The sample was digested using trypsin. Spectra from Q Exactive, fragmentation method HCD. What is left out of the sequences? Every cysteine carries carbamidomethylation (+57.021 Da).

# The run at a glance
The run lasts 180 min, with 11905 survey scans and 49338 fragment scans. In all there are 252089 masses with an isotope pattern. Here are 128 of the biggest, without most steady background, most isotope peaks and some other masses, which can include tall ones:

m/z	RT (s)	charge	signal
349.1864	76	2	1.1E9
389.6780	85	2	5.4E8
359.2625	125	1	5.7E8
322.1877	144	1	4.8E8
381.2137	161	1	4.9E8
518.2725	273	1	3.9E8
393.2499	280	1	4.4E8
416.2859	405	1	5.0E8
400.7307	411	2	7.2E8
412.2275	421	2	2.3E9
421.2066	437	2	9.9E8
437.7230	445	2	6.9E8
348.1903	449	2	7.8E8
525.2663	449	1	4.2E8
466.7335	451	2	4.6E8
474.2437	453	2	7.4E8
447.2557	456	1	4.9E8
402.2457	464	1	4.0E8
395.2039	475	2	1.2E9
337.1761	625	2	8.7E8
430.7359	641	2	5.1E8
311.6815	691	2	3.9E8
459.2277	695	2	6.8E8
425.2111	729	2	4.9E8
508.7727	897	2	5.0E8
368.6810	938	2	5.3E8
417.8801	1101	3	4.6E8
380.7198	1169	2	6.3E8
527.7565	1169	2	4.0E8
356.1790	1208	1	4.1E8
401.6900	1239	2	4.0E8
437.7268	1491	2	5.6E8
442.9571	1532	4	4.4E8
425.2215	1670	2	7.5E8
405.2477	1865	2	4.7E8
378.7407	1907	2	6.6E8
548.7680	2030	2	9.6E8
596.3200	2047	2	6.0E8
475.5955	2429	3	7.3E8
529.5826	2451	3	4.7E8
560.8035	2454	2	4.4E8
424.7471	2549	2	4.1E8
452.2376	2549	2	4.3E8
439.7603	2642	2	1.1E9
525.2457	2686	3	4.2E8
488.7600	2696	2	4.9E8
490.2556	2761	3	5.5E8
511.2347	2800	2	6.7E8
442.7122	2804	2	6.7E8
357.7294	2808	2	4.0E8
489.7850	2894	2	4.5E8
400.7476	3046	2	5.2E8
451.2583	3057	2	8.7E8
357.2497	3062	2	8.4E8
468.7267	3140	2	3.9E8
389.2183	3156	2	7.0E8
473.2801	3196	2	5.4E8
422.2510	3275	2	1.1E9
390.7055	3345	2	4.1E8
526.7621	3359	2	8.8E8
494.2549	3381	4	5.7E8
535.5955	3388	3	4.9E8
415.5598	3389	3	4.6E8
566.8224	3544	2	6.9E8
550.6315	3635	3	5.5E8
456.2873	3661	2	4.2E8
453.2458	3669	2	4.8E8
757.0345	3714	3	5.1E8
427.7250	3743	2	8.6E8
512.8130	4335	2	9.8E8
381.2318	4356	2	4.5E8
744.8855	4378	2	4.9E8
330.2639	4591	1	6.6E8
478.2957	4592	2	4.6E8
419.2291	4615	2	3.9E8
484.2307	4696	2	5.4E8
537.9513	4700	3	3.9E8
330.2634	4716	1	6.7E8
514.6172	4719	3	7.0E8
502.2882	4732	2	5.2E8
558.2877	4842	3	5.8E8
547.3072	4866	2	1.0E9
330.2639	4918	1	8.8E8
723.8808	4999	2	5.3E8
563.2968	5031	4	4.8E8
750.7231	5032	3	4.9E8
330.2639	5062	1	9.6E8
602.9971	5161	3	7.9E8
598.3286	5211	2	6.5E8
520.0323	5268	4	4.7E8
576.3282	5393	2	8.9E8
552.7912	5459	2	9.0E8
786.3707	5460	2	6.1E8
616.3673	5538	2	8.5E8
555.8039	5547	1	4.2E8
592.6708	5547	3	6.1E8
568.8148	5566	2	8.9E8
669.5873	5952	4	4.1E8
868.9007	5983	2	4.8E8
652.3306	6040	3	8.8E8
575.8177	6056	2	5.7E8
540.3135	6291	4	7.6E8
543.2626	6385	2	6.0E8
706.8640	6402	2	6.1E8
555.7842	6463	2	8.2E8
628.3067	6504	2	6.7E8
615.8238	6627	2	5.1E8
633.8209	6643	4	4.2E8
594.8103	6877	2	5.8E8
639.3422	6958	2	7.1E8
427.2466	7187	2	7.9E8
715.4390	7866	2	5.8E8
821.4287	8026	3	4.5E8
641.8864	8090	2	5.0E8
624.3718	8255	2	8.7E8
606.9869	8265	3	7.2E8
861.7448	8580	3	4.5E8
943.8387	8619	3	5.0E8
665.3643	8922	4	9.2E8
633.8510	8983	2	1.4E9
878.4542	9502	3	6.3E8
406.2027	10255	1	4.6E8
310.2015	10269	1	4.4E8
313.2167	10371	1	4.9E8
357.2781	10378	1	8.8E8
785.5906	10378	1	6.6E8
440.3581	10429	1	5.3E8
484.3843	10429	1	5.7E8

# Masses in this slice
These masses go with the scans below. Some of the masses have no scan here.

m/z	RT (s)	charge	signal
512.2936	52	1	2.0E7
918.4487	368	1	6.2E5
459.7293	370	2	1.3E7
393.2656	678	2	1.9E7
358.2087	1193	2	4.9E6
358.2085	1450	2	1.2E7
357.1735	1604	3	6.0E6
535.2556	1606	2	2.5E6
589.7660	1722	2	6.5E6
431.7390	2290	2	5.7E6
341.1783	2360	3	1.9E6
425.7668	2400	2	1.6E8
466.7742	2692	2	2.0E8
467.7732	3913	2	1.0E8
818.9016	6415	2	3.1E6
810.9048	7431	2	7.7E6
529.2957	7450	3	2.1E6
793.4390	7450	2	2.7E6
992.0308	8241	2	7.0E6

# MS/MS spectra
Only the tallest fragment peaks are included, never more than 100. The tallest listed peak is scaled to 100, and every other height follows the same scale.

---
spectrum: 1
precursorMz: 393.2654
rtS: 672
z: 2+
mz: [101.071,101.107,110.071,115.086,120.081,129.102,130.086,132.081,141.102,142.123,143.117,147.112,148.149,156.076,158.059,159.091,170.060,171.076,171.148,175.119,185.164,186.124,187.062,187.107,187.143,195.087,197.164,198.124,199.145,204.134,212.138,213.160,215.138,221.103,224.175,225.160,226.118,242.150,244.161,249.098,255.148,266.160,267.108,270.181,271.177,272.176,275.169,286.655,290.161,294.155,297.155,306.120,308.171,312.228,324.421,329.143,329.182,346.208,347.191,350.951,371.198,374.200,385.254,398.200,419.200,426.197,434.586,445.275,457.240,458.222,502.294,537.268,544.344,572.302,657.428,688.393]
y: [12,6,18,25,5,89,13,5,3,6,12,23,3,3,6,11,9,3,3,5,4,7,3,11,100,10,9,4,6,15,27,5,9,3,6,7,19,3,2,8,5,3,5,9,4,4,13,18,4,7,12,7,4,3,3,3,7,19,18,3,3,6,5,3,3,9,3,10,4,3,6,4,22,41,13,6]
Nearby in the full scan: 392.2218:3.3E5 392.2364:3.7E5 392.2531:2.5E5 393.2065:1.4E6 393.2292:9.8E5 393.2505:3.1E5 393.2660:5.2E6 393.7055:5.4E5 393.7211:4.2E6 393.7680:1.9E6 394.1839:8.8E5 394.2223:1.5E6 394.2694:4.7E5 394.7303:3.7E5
Peptide call: KLVVAAGK
Certainty: 99%
Other contenders: none
What each peak is:
m/z 129.102: y1-18
m/z 147.112: y1
m/z 544.344: y6
m/z 346.208: y4
m/z 204.134: y2
m/z 275.169: y3
m/z 130.086: y1-17
m/z 657.428: y7
m/z 187.107: y2-17
m/z 445.275: y5
m/z 270.181: internal VVA
m/z 186.124: y2-18
m/z 225.160: b2-17
m/z 329.182: y4-17
m/z 101.107: a1
m/z 224.175: b2-18
m/z 242.150: internal VAA
m/z 312.228: internal LVV

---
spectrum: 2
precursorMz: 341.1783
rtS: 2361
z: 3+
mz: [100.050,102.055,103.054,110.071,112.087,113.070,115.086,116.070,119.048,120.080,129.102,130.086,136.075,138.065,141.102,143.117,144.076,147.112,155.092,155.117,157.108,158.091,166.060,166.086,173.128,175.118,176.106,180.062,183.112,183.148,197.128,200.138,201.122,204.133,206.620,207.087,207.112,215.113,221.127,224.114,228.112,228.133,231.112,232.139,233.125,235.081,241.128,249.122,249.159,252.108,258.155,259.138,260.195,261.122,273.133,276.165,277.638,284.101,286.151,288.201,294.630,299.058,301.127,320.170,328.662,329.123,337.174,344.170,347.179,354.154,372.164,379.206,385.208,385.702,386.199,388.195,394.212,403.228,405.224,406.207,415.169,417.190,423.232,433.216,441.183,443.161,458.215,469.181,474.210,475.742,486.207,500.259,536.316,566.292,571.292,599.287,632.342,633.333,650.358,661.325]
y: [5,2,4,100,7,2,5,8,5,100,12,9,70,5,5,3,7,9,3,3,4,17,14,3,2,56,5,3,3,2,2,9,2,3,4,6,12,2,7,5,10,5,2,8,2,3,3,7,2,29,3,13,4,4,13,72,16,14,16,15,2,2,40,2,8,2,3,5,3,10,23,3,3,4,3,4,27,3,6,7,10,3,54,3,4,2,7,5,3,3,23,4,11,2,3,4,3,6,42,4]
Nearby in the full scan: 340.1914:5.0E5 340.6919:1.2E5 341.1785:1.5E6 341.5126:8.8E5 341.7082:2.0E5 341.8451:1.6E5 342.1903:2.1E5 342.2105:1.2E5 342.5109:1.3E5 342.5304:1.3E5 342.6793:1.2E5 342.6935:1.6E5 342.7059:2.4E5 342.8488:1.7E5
Peptide call: AYHNIFTR
Certainty: 99%
Other contenders: none
What each peak is:
m/z 120.080: imm F
m/z 110.071: imm H
m/z 276.165: y2
m/z 136.075: imm Y
m/z 175.118: y1
m/z 423.232: y3
m/z 650.358: y5
m/z 301.127: internal YH
m/z 252.108: internal HN
m/z 394.212: y6(2+)
m/z 372.164: b3
m/z 486.207: b4
m/z 158.091: y1-17
m/z 259.138: y2-17
m/z 273.133: internal YH-28
m/z 207.112: a2
m/z 536.316: y4
m/z 354.154: b3-18
m/z 415.169: internal YHN
m/z 200.138: internal NI-28
m/z 458.215: a4
m/z 112.087: imm R-17
m/z 221.127: internal FT-28
m/z 249.122: internal FT
m/z 406.207: y3-17
m/z 405.224: y3-18
m/z 633.333: y5-17
m/z 224.114: internal HN-28
m/z 228.133: internal NI
m/z 344.170: a3
m/z 469.181: b4-17
m/z 385.702: y6-17(2+)
m/z 157.108: y1-18
m/z 599.287: b5
m/z 632.342: y5-18
m/z 571.292: a5
m/z 258.155: y2-18
m/z 475.742: y7(2+)
m/z 385.208: y6-18(2+)
m/z 231.112: internal FT-18

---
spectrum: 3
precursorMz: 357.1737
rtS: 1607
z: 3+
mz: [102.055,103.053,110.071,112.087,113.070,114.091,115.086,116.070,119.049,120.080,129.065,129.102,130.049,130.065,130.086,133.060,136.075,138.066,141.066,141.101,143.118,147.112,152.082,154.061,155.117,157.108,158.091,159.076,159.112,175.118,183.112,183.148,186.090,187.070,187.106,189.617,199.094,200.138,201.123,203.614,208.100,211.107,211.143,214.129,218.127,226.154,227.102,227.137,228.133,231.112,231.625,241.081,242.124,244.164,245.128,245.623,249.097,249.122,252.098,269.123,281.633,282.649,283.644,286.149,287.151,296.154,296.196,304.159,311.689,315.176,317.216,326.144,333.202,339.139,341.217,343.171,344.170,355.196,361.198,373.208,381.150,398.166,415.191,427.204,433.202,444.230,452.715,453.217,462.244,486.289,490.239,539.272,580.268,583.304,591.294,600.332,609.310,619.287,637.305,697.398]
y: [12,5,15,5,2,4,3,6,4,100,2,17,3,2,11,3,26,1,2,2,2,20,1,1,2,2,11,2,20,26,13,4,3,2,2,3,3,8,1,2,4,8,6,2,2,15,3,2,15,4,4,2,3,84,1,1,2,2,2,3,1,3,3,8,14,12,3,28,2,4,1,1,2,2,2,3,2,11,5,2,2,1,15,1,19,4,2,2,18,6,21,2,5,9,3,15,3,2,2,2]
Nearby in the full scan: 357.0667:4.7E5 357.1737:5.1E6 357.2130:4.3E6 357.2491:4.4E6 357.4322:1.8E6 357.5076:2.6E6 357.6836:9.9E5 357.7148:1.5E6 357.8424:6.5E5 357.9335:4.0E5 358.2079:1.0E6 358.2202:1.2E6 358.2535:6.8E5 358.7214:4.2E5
Peptide call: FRGEFEER
Certainty: 99%
Other contenders: none
What each peak is:
m/z 120.080: imm F
m/z 304.159: y2
m/z 175.118: y1
m/z 490.239: b4
m/z 433.202: y3
m/z 462.244: a4
m/z 415.191: y3-18
m/z 287.151: b2-17
m/z 102.055: imm E
m/z 158.091: y1-17
m/z 286.149: y2-18
m/z 112.087: imm R-17
m/z 580.268: y4
m/z 361.198: b3
m/z 208.100: y3-18(2+)
m/z 609.310: a5
m/z 343.171: internal RGE
m/z 637.305: b5
m/z 344.170: b3-17
m/z 333.202: a3
m/z 452.715: y7-18(2+)
m/z 157.108: y1-18
m/z 245.623: b4(2+)
m/z 281.633: y4-18(2+)

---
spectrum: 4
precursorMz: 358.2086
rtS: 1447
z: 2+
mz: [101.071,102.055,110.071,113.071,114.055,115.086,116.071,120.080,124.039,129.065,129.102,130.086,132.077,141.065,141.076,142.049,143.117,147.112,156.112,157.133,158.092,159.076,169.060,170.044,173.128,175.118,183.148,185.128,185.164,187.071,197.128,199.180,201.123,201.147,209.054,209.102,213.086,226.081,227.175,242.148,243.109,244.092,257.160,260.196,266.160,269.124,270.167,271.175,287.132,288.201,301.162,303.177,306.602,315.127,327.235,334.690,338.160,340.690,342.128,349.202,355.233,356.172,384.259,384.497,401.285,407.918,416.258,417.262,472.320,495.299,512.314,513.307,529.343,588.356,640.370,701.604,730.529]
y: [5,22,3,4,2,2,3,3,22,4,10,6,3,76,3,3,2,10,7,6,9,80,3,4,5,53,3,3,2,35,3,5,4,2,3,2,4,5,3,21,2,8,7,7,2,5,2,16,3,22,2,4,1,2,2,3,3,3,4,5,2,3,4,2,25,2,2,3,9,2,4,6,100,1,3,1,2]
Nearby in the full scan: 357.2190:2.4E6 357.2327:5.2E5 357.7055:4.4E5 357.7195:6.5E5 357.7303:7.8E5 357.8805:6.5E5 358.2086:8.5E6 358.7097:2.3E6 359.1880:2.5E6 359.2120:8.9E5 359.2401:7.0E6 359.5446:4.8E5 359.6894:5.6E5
Peptide call: GEGALLR
Certainty: 85%
Other contenders: GEGAILR (prob. 15%)
What each peak is under the best match:
m/z 529.343: y5
m/z 159.076: a2
m/z 175.118: y1
m/z 187.071: b2
m/z 401.285: y3
m/z 288.201: y2
m/z 102.055: imm E
m/z 242.148: internal GAL
m/z 271.175: y2-17
m/z 472.320: y4
m/z 158.092: y1-17
m/z 244.092: b3
m/z 157.133: internal AL-28
m/z 349.202: precursor-18(2+)
m/z 199.180: internal LL-28
m/z 101.071: internal GA-28
m/z 226.081: b3-18
m/z 384.259: y3-17
m/z 512.314: y5-17
m/z 129.065: internal GA
m/z 227.175: internal LL
m/z 287.132: a4
m/z 185.128: internal AL
m/z 169.060: b2-18
m/z 640.370: y6-18
m/z 355.233: internal GALL
m/z 315.127: b4

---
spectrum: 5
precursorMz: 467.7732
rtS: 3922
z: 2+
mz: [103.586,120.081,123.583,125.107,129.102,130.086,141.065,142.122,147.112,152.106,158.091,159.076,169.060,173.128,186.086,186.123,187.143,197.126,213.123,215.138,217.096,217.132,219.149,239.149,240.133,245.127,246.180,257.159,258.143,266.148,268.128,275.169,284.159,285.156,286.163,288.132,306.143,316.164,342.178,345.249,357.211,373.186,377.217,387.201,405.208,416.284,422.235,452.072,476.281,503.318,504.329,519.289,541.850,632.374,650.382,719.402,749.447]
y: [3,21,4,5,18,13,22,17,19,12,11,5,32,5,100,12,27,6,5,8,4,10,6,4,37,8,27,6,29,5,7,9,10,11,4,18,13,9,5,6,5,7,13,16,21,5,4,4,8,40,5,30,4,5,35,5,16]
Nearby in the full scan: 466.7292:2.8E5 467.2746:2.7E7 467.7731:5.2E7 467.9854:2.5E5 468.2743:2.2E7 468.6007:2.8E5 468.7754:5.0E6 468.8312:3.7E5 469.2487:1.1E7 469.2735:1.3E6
Peptide call: ANVLSGFVK
Certainty: 60%
Other contenders: none
What each peak is:
m/z 186.086: b2
m/z 240.133: internal LSG-18
m/z 650.382: y6
m/z 169.060: b2-17
m/z 519.289: y5-18
m/z 258.143: internal LSG
m/z 246.180: y2
m/z 120.081: imm F
m/z 147.112: y1
m/z 129.102: y1-18
m/z 749.447: y7
m/z 130.086: y1-17
m/z 158.091: a2
m/z 285.156: b3
m/z 268.128: b3-17
m/z 257.159: a3
m/z 632.374: y6-18
m/z 357.211: internal VLSG

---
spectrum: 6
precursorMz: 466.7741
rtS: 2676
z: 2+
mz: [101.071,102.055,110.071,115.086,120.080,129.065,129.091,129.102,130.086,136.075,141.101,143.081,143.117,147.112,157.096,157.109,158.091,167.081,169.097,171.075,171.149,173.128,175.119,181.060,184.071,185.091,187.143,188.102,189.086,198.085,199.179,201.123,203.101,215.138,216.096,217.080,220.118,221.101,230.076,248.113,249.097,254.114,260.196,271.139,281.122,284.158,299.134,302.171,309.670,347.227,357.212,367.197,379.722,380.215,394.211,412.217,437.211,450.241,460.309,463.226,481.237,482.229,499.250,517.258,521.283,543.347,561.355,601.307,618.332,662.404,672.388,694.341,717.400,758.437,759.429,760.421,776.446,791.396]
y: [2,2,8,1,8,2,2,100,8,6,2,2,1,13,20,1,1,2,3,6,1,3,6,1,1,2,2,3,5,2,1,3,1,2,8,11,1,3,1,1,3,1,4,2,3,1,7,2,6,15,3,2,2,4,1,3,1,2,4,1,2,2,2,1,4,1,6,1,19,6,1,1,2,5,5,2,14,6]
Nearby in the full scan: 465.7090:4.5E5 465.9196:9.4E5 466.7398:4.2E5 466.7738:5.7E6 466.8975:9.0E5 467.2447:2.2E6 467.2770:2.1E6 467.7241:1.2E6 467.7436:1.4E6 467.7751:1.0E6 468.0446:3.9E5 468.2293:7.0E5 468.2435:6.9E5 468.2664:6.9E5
Peptide call: GVNTTISLK
Certainty: 99%
Other contenders: none
What each peak is:
m/z 129.102: a2
m/z 157.096: b2
m/z 347.227: y3
m/z 776.446: y7
m/z 147.112: y1
m/z 216.096: internal NT
m/z 130.086: y1-17
m/z 561.355: y5
m/z 662.404: y6
m/z 758.437: y7-18
m/z 759.429: y7-17
m/z 380.215: y7-17(2+)
m/z 460.309: y4
m/z 260.196: y2
m/z 188.102: internal NT-28
m/z 173.128: internal IS-28
m/z 201.123: internal IS
m/z 187.143: internal TI-28
m/z 215.138: internal TI
m/z 198.085: internal NT-18
m/z 185.091: internal TT-18
m/z 271.139: b3
m/z 302.171: internal TIS
m/z 379.722: y7-18(2+)
m/z 284.158: internal TIS-18
m/z 254.114: b3-17
m/z 203.101: internal TT
m/z 543.347: y5-18

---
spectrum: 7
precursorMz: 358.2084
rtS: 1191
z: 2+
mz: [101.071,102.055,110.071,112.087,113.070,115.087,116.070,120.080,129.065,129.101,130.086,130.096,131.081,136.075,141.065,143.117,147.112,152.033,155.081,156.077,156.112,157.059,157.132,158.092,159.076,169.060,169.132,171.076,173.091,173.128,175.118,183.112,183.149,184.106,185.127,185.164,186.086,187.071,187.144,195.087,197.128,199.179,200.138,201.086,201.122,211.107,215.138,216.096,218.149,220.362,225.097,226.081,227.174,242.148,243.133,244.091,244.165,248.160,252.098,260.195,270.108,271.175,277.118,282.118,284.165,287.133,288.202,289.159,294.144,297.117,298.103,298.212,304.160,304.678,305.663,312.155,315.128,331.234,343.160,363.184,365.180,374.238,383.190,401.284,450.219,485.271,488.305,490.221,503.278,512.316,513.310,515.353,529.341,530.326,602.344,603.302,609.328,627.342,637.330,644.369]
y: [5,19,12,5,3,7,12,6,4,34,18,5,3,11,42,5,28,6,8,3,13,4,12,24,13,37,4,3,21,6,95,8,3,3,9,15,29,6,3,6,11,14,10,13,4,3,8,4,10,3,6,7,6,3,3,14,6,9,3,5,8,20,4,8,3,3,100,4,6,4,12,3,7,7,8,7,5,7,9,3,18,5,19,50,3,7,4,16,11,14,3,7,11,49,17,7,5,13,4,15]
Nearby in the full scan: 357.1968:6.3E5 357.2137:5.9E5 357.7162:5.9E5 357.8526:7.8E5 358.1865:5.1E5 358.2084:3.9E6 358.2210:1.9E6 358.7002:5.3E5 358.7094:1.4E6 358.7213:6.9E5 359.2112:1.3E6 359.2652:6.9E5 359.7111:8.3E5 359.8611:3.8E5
Same precursor as scan 4, but 4 min earlier. Shared peaks include scan 4's b2, b3, b4, y1, y2, y3 and y5.
Peptide call: GEGALLR
Certainty: 70%
Other contenders: GEGAILR (prob. 10%)
What each peak is under the best match:
m/z 288.202: y2
m/z 175.118: y1
m/z 401.284: y3
m/z 169.060: b2-18
m/z 158.092: y1-17
m/z 271.175: y2-17
m/z 102.055: imm E
m/z 512.316: y5-17
m/z 244.091: b3
m/z 159.076: a2
m/z 529.341: y5
m/z 226.081: b3-18
m/z 187.071: b2
m/z 315.128: b4
m/z 112.087: imm R-17
m/z 297.117: b4-18
m/z 216.096: a3
m/z 242.148: internal GAL
m/z 287.133: a4
m/z 298.212: internal ALL

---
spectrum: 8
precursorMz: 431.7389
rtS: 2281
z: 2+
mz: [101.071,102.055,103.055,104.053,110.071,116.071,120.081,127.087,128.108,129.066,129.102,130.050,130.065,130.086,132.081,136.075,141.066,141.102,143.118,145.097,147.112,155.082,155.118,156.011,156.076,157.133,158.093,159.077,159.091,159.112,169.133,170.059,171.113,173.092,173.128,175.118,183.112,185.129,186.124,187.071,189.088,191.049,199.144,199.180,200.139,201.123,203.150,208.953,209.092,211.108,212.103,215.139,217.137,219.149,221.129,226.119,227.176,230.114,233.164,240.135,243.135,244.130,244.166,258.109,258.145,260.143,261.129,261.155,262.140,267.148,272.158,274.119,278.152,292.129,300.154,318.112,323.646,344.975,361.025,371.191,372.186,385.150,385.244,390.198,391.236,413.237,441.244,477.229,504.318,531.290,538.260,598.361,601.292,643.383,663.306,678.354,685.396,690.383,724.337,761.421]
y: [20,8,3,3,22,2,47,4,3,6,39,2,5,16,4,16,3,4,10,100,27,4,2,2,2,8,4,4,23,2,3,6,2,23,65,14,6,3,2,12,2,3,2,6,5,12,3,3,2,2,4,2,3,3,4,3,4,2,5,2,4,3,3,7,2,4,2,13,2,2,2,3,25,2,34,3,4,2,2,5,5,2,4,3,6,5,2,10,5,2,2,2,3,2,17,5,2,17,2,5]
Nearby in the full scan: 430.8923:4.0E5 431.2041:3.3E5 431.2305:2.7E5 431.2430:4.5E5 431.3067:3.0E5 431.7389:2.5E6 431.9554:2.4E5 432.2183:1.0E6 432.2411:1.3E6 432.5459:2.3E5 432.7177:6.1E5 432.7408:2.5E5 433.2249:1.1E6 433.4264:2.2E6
Peptide call: TAGELIMK
Certainty: 99%
Other contenders: none
What each peak is:
m/z 145.097: a2
m/z 129.102: y1-18
m/z 300.154: internal GEL
m/z 147.112: y1
m/z 278.152: y2
m/z 173.092: b2
m/z 690.383: y6
m/z 130.086: y1-17
m/z 102.055: imm E
m/z 258.109: internal AGE
m/z 391.236: y3
m/z 371.191: internal AGEL
m/z 413.237: internal GELI
m/z 504.318: y4
m/z 761.421: y7
m/z 212.103: b3-18
m/z 155.082: b2-18
m/z 260.143: y2-18
m/z 104.053: imm M
m/z 261.129: y2-17
m/z 230.114: b3

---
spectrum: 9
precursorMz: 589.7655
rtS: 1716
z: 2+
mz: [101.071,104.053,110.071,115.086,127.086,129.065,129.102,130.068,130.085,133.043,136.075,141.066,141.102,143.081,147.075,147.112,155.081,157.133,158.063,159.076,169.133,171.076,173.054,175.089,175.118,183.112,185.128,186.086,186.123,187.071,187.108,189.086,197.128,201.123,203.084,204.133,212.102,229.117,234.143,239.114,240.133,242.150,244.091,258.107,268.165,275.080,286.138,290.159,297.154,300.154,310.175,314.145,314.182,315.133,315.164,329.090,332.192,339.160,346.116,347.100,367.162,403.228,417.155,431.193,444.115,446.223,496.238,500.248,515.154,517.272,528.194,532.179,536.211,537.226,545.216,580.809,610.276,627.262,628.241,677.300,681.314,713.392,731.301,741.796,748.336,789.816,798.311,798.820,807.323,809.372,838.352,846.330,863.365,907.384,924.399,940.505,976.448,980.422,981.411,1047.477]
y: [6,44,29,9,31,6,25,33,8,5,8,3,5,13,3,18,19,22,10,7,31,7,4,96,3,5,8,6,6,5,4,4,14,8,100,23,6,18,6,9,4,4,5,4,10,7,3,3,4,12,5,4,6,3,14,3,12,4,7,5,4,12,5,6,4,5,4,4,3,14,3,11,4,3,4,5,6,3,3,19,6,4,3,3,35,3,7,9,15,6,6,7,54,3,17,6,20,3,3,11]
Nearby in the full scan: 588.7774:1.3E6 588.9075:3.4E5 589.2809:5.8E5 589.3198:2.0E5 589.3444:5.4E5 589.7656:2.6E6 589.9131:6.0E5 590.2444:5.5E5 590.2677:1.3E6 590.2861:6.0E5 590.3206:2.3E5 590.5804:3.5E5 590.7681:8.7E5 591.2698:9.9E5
Peptide call: MAIDACNAQGK
Certainty: 99%
Other contenders: none
What each peak is:
m/z 203.084: b2
m/z 175.089: a2
m/z 863.365: y8
m/z 104.053: imm M
m/z 748.336: y7
m/z 129.102: y1-18
m/z 204.133: y2
m/z 157.133: internal AI-28
m/z 976.448: y9
m/z 677.300: y6
m/z 229.117: internal ID
m/z 147.112: y1
m/z 315.164: y3-17
m/z 517.272: y5
m/z 332.192: y3
m/z 403.228: y4
m/z 300.154: internal AID
m/z 1047.477: y10
m/z 201.123: internal ID-28
m/z 185.128: internal AI
m/z 130.085: y1-17
m/z 159.076: internal DA-28
m/z 346.116: internal ACN
m/z 275.080: internal CN
m/z 846.330: y8-17
m/z 101.071: imm Q
m/z 186.086: internal NA
m/z 186.123: y2-18
m/z 431.193: b4
m/z 314.182: y3-18
m/z 133.043: imm C(cam)
m/z 347.100: internal DAC
m/z 187.071: internal DA
m/z 417.155: internal ACNA
m/z 187.108: y2-17
m/z 314.145: internal NAQ
m/z 500.248: y5-17

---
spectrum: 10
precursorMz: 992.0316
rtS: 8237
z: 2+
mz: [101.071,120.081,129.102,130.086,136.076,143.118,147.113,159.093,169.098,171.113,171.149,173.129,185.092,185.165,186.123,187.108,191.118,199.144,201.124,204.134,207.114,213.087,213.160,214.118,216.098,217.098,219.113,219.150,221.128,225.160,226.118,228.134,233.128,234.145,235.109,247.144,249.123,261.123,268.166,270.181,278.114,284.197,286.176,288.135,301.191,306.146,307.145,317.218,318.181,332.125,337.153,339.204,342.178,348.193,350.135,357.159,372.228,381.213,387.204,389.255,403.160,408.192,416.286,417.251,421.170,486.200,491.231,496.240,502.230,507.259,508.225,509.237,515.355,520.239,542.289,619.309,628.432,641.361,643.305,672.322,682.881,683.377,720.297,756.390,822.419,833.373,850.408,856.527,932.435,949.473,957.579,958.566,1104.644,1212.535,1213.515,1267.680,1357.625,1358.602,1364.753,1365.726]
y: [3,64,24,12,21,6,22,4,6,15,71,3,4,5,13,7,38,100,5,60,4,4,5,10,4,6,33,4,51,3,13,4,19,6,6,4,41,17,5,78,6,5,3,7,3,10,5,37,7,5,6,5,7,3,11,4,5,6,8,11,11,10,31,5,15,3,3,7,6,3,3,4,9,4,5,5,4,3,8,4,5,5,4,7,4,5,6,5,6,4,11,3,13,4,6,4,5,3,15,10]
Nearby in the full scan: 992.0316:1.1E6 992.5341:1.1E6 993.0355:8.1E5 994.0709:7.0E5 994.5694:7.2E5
Peptide call: VVAFSDPYFTNNLVVIGK
Certainty: 99%
Other contenders: none
What each peak is:
m/z 199.144: b2
m/z 270.181: b3
m/z 171.149: a2
m/z 120.081: imm F
m/z 204.134: y2
m/z 221.128: internal FT-28
m/z 249.123: internal FT
m/z 191.118: internal AF-28
m/z 317.218: y3
m/z 219.113: internal AF
m/z 416.286: y4
m/z 129.102: y1-18
m/z 147.113: y1
m/z 136.076: imm Y
m/z 233.128: internal PY-28
m/z 261.123: internal PY
m/z 171.113: internal VA
m/z 1364.753: y12
m/z 421.170: internal AFSD
m/z 1104.644: y10
m/z 186.123: y2-18
m/z 130.086: y1-17
m/z 389.255: a4
m/z 957.579: y9
m/z 350.135: internal FSD
m/z 408.192: internal PYF
m/z 306.146: internal AFS
m/z 515.355: y5
m/z 288.135: internal AFS-18
m/z 187.108: y2-17
m/z 342.178: internal NNL
m/z 318.181: internal VAF
m/z 235.109: internal FS
m/z 217.098: internal FS-18
m/z 143.118: internal VA-28
m/z 856.527: y8
m/z 683.377: y12(2+) M+1
m/z 332.125: internal FSD-18
m/z 682.881: y12(2+)
m/z 213.160: internal LV
m/z 417.251: b4
m/z 185.165: internal LV-28
m/z 619.309: b6
m/z 185.092: internal DP-28
m/z 228.134: internal NL
m/z 207.114: internal FS-28
m/z 216.098: internal TN
m/z 213.087: internal DP
m/z 509.237: internal PYFT
m/z 628.432: y6

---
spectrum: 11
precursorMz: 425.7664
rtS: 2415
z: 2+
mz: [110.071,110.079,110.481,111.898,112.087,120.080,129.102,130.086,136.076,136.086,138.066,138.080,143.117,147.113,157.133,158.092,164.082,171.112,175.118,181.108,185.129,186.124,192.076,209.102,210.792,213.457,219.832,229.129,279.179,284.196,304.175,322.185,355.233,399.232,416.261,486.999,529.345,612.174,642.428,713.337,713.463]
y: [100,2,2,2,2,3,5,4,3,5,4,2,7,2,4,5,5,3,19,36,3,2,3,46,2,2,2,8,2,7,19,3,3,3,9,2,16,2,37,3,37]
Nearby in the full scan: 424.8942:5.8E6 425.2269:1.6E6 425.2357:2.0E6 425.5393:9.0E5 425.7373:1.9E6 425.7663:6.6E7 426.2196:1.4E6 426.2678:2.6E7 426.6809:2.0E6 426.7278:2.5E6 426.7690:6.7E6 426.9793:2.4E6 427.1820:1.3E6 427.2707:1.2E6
Peptide call: HALLGLAR
Certainty: 95%
Other contenders: none
What each peak is:
m/z 110.071: imm H
m/z 209.102: b2
m/z 713.463: y7
m/z 642.428: y6
m/z 181.108: a2
m/z 304.175: b3-18
m/z 175.118: y1
m/z 529.345: y5
m/z 416.261: y4
m/z 229.129: y2-17
m/z 284.196: internal LLG
m/z 143.117: internal LG-28
m/z 158.092: y1-17
m/z 157.133: internal AL-28
m/z 399.232: y4-17
m/z 355.233: internal ALLG
m/z 171.112: internal LG
m/z 322.185: b3
m/z 185.129: internal AL
m/z 112.087: imm R-17

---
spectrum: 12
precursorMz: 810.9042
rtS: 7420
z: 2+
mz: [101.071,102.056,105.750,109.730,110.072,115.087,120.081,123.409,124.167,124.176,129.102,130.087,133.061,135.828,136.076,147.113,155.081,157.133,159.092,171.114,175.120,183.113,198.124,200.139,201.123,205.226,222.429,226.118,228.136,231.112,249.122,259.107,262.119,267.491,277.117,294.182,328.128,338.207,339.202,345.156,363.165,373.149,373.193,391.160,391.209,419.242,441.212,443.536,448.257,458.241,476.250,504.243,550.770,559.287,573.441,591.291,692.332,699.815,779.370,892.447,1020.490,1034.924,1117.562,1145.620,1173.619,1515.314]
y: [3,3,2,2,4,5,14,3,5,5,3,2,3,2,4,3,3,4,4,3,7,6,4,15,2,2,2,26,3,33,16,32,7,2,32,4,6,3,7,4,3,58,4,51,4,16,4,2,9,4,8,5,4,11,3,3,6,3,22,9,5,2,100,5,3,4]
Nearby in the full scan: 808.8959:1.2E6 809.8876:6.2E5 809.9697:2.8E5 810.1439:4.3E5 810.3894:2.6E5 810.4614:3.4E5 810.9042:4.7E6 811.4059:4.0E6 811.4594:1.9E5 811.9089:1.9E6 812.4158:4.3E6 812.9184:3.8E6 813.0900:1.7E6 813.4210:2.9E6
Peptide call: EFNIPQISTGDMLR
Certainty: 99%
Other contenders: none
What each peak is:
m/z 1117.562: y10
m/z 373.149: b3-18
m/z 391.160: b3
m/z 277.117: b2
m/z 259.107: b2-18
m/z 226.118: internal PQ
m/z 779.370: y7
m/z 249.122: a2
m/z 419.242: y3
m/z 120.081: imm F
m/z 559.287: y10(2+)
m/z 892.447: y8
m/z 476.250: a4
m/z 339.202: internal IPQ
m/z 175.120: y1
m/z 262.119: internal FN
m/z 183.113: internal IS-18
m/z 692.332: y6
m/z 504.243: b4
m/z 198.124: internal PQ-28
m/z 550.770: y10-17(2+)
m/z 591.291: y5
m/z 101.071: imm Q
m/z 363.165: a3
m/z 102.056: a1
m/z 201.123: internal IS

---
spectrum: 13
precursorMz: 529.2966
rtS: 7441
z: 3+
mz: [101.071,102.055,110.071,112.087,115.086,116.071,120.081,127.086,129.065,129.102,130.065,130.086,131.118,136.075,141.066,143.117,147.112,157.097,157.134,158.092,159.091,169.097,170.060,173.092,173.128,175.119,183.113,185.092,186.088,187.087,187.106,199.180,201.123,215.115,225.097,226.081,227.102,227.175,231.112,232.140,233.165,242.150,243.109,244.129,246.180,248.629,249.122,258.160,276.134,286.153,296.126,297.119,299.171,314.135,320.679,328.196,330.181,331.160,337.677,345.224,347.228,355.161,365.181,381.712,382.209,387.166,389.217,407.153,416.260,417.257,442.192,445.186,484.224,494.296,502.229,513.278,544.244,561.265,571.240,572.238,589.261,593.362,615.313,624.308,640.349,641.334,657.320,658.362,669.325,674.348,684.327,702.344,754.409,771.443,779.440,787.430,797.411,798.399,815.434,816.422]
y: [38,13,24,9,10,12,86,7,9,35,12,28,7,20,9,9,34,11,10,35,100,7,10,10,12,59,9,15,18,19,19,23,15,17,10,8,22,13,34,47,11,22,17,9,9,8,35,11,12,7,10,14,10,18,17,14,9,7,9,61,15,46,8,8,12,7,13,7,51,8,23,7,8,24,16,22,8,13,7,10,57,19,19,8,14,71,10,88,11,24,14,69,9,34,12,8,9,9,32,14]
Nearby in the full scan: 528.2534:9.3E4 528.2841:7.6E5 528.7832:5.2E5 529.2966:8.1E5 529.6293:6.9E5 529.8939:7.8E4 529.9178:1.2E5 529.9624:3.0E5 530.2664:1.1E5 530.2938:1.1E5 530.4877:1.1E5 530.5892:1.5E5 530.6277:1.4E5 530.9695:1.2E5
Peptide call: SPEQFIIIQNALGR
Certainty: 99%
Other contenders: none
What each peak is:
m/z 658.362: y6
m/z 120.081: imm F
m/z 641.334: y6-17
m/z 702.344: b6
m/z 345.224: y3
m/z 175.119: y1
m/z 589.261: b5
m/z 416.260: y4
m/z 232.140: y2
m/z 355.161: internal PEQ
m/z 101.071: imm Q
m/z 158.092: y1-17
m/z 771.443: y7
m/z 815.434: b7
m/z 674.348: a6
m/z 199.180: internal II-28
m/z 442.192: b4
m/z 513.278: y5-17
m/z 242.150: internal IQ
m/z 227.102: internal PE
m/z 615.313: internal PEQFI
m/z 186.088: internal NA
m/z 314.135: b3
m/z 215.115: y2-17
m/z 243.109: internal QN
m/z 502.229: internal PEQF
m/z 185.092: b2
m/z 328.196: y3-17
m/z 102.055: imm E
m/z 227.175: internal II
m/z 389.217: internal QFI
m/z 561.265: a5
m/z 276.134: internal QF
m/z 157.097: a2
m/z 296.126: b3-18
m/z 572.238: b5-17
m/z 299.171: internal NAL
m/z 112.087: imm R-17
m/z 797.411: b7-18
m/z 798.399: b7-17
m/z 787.430: a7

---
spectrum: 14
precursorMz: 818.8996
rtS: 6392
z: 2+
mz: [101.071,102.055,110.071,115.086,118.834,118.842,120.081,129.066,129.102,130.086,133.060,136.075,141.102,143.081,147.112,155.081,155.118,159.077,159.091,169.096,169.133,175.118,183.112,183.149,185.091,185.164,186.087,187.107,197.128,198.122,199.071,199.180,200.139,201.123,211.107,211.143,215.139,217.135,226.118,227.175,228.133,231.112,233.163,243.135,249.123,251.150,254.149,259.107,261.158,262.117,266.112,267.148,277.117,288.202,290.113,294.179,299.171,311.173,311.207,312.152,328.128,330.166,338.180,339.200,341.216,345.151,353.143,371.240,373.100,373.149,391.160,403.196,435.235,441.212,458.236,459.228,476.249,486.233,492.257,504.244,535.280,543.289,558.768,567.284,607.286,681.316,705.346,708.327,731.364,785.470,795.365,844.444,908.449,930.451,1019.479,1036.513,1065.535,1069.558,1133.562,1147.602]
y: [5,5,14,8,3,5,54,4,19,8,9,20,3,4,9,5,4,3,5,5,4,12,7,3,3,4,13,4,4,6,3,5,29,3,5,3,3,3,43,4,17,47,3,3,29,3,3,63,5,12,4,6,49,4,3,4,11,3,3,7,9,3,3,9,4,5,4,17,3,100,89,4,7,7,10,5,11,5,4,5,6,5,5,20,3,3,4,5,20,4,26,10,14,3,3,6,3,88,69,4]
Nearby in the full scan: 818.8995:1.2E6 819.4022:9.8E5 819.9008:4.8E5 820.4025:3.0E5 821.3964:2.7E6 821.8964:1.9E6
Compared with scan 12, the neutral mass is about 15.99 Da heavier. The peaks in common include that scan's b2, b3, b4 and y1. Shifted by that mass: scan 12's y3 to 435.235, y5 to 607.286, y6 to 708.327, y7 to 795.365, y8 to 908.449.
Peptide call: EFNIPQISTGDM(ox)LR
Certainty: 99%
Other contenders: none
What each peak is:
m/z 373.149: b3-18
m/z 391.160: b3
m/z 1069.558: y10-64
m/z 1133.562: y10
m/z 259.107: b2-18
m/z 120.081: imm F
m/z 277.117: b2
m/z 226.118: internal PQ
m/z 200.139: internal NI-28
m/z 249.123: a2
m/z 795.365: y7
m/z 567.284: y10(2+)
m/z 731.364: y7-64
m/z 371.240: y3-64
m/z 228.133: internal NI
m/z 908.449: y8
m/z 262.117: internal FN
m/z 175.118: y1
m/z 476.249: a4
m/z 339.200: internal IPQ
m/z 183.112: internal IS-18
m/z 435.235: y3
m/z 198.122: internal PQ-28
m/z 1036.513: y9
m/z 102.055: a1
m/z 101.071: imm Q
m/z 486.233: b4-18
m/z 708.327: y6
m/z 543.289: y5-64
m/z 504.244: b4
m/z 558.768: y10-17(2+)
m/z 288.202: y2
m/z 183.149: internal IP-28
m/z 1019.479: y9-17
m/z 159.077: internal TG
m/z 607.286: y5
m/z 201.123: internal IS
m/z 211.143: internal IP

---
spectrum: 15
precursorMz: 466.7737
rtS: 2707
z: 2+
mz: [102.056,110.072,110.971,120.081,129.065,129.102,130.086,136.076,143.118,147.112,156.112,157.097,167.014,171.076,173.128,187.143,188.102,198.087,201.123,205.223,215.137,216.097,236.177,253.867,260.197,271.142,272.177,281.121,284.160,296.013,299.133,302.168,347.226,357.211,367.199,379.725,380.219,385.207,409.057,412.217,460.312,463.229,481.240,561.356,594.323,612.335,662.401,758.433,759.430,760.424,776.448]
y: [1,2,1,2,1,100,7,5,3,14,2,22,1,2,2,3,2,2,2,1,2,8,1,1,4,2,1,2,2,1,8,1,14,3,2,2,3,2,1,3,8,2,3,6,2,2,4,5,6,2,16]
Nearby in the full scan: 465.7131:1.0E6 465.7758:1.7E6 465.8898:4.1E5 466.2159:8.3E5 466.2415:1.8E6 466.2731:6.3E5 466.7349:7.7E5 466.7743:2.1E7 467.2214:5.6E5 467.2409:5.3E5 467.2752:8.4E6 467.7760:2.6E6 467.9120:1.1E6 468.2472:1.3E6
Same precursor as scan 6. Recurring here: scan 6's b3, y1, y2, y3, y4, y5, y6 and y7.
Peptide call: GVNTTISLK
Certainty: 99%
Other contenders: none
What each peak is:
m/z 129.102: a2
m/z 157.097: b2
m/z 776.448: y7
m/z 147.112: y1
m/z 347.226: y3
m/z 216.097: internal NT
m/z 460.312: y4
m/z 130.086: y1-17
m/z 561.356: y5
m/z 759.430: y7-17
m/z 758.433: y7-18
m/z 662.401: y6
m/z 260.197: y2
m/z 187.143: internal TI-28
m/z 380.219: y7-17(2+)
m/z 201.123: internal IS
m/z 188.102: internal NT-28
m/z 215.137: internal TI
m/z 173.128: internal IS-28
m/z 198.087: internal NT-18
m/z 379.725: y7-18(2+)
m/z 271.142: b3
m/z 284.160: internal TIS-18
m/z 302.168: internal TIS
m/z 272.177: y5-18(2+)

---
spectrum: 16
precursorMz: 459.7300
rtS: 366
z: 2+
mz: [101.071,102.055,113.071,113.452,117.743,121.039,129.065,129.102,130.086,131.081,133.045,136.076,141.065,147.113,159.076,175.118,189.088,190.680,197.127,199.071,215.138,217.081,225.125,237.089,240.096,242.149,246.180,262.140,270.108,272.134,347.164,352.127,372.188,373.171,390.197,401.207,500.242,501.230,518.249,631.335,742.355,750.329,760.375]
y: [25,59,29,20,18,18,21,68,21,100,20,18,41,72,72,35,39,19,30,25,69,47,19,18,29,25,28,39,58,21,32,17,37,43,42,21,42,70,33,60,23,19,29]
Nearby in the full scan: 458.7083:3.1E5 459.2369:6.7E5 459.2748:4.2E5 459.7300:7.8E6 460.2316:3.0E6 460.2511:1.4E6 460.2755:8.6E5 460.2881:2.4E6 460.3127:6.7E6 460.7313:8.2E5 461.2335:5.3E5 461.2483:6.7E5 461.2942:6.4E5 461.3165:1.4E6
Peptide call: ASEIQQDK
Certainty: 99%
Other contenders: none
What each peak is:
m/z 131.081: a2
m/z 147.113: y1
m/z 159.076: b2
m/z 501.230: y4-17
m/z 129.102: y1-18
m/z 631.335: y5
m/z 102.055: imm E
m/z 270.108: b3-18
m/z 217.081: internal SE
m/z 373.171: y3-17
m/z 500.242: y4-18
m/z 390.197: y3
m/z 141.065: b2-18
m/z 262.140: y2
m/z 189.088: internal SE-28
m/z 372.188: y3-18
m/z 518.249: y4
m/z 760.375: y6
m/z 242.149: internal IQ
m/z 199.071: internal SE-18
m/z 101.071: imm Q
m/z 401.207: b4
m/z 130.086: y1-17

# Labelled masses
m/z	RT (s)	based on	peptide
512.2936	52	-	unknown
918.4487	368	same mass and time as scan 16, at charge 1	ASEIQQDK
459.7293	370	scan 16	ASEIQQDK
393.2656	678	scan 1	KLVVAAGK
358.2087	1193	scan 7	GEGALLR (uncertain)
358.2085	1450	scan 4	GEGALLR
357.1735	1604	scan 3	FRGEFEER
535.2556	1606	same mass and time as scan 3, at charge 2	FRGEFEER
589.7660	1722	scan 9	MAIDACNAQGK
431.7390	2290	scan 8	TAGELIMK
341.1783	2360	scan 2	AYHNIFTR
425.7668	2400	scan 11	HALLGLAR
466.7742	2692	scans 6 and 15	GVNTTISLK
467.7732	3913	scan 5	ANVLSGFVK (uncertain)
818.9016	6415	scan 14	EFNIPQISTGDM(ox)LR
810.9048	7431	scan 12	EFNIPQISTGDMLR
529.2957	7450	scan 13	SPEQFIIIQNALGR
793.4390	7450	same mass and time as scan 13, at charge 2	SPEQFIIIQNALGR
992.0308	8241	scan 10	VVAFSDPYFTNNLVVIGK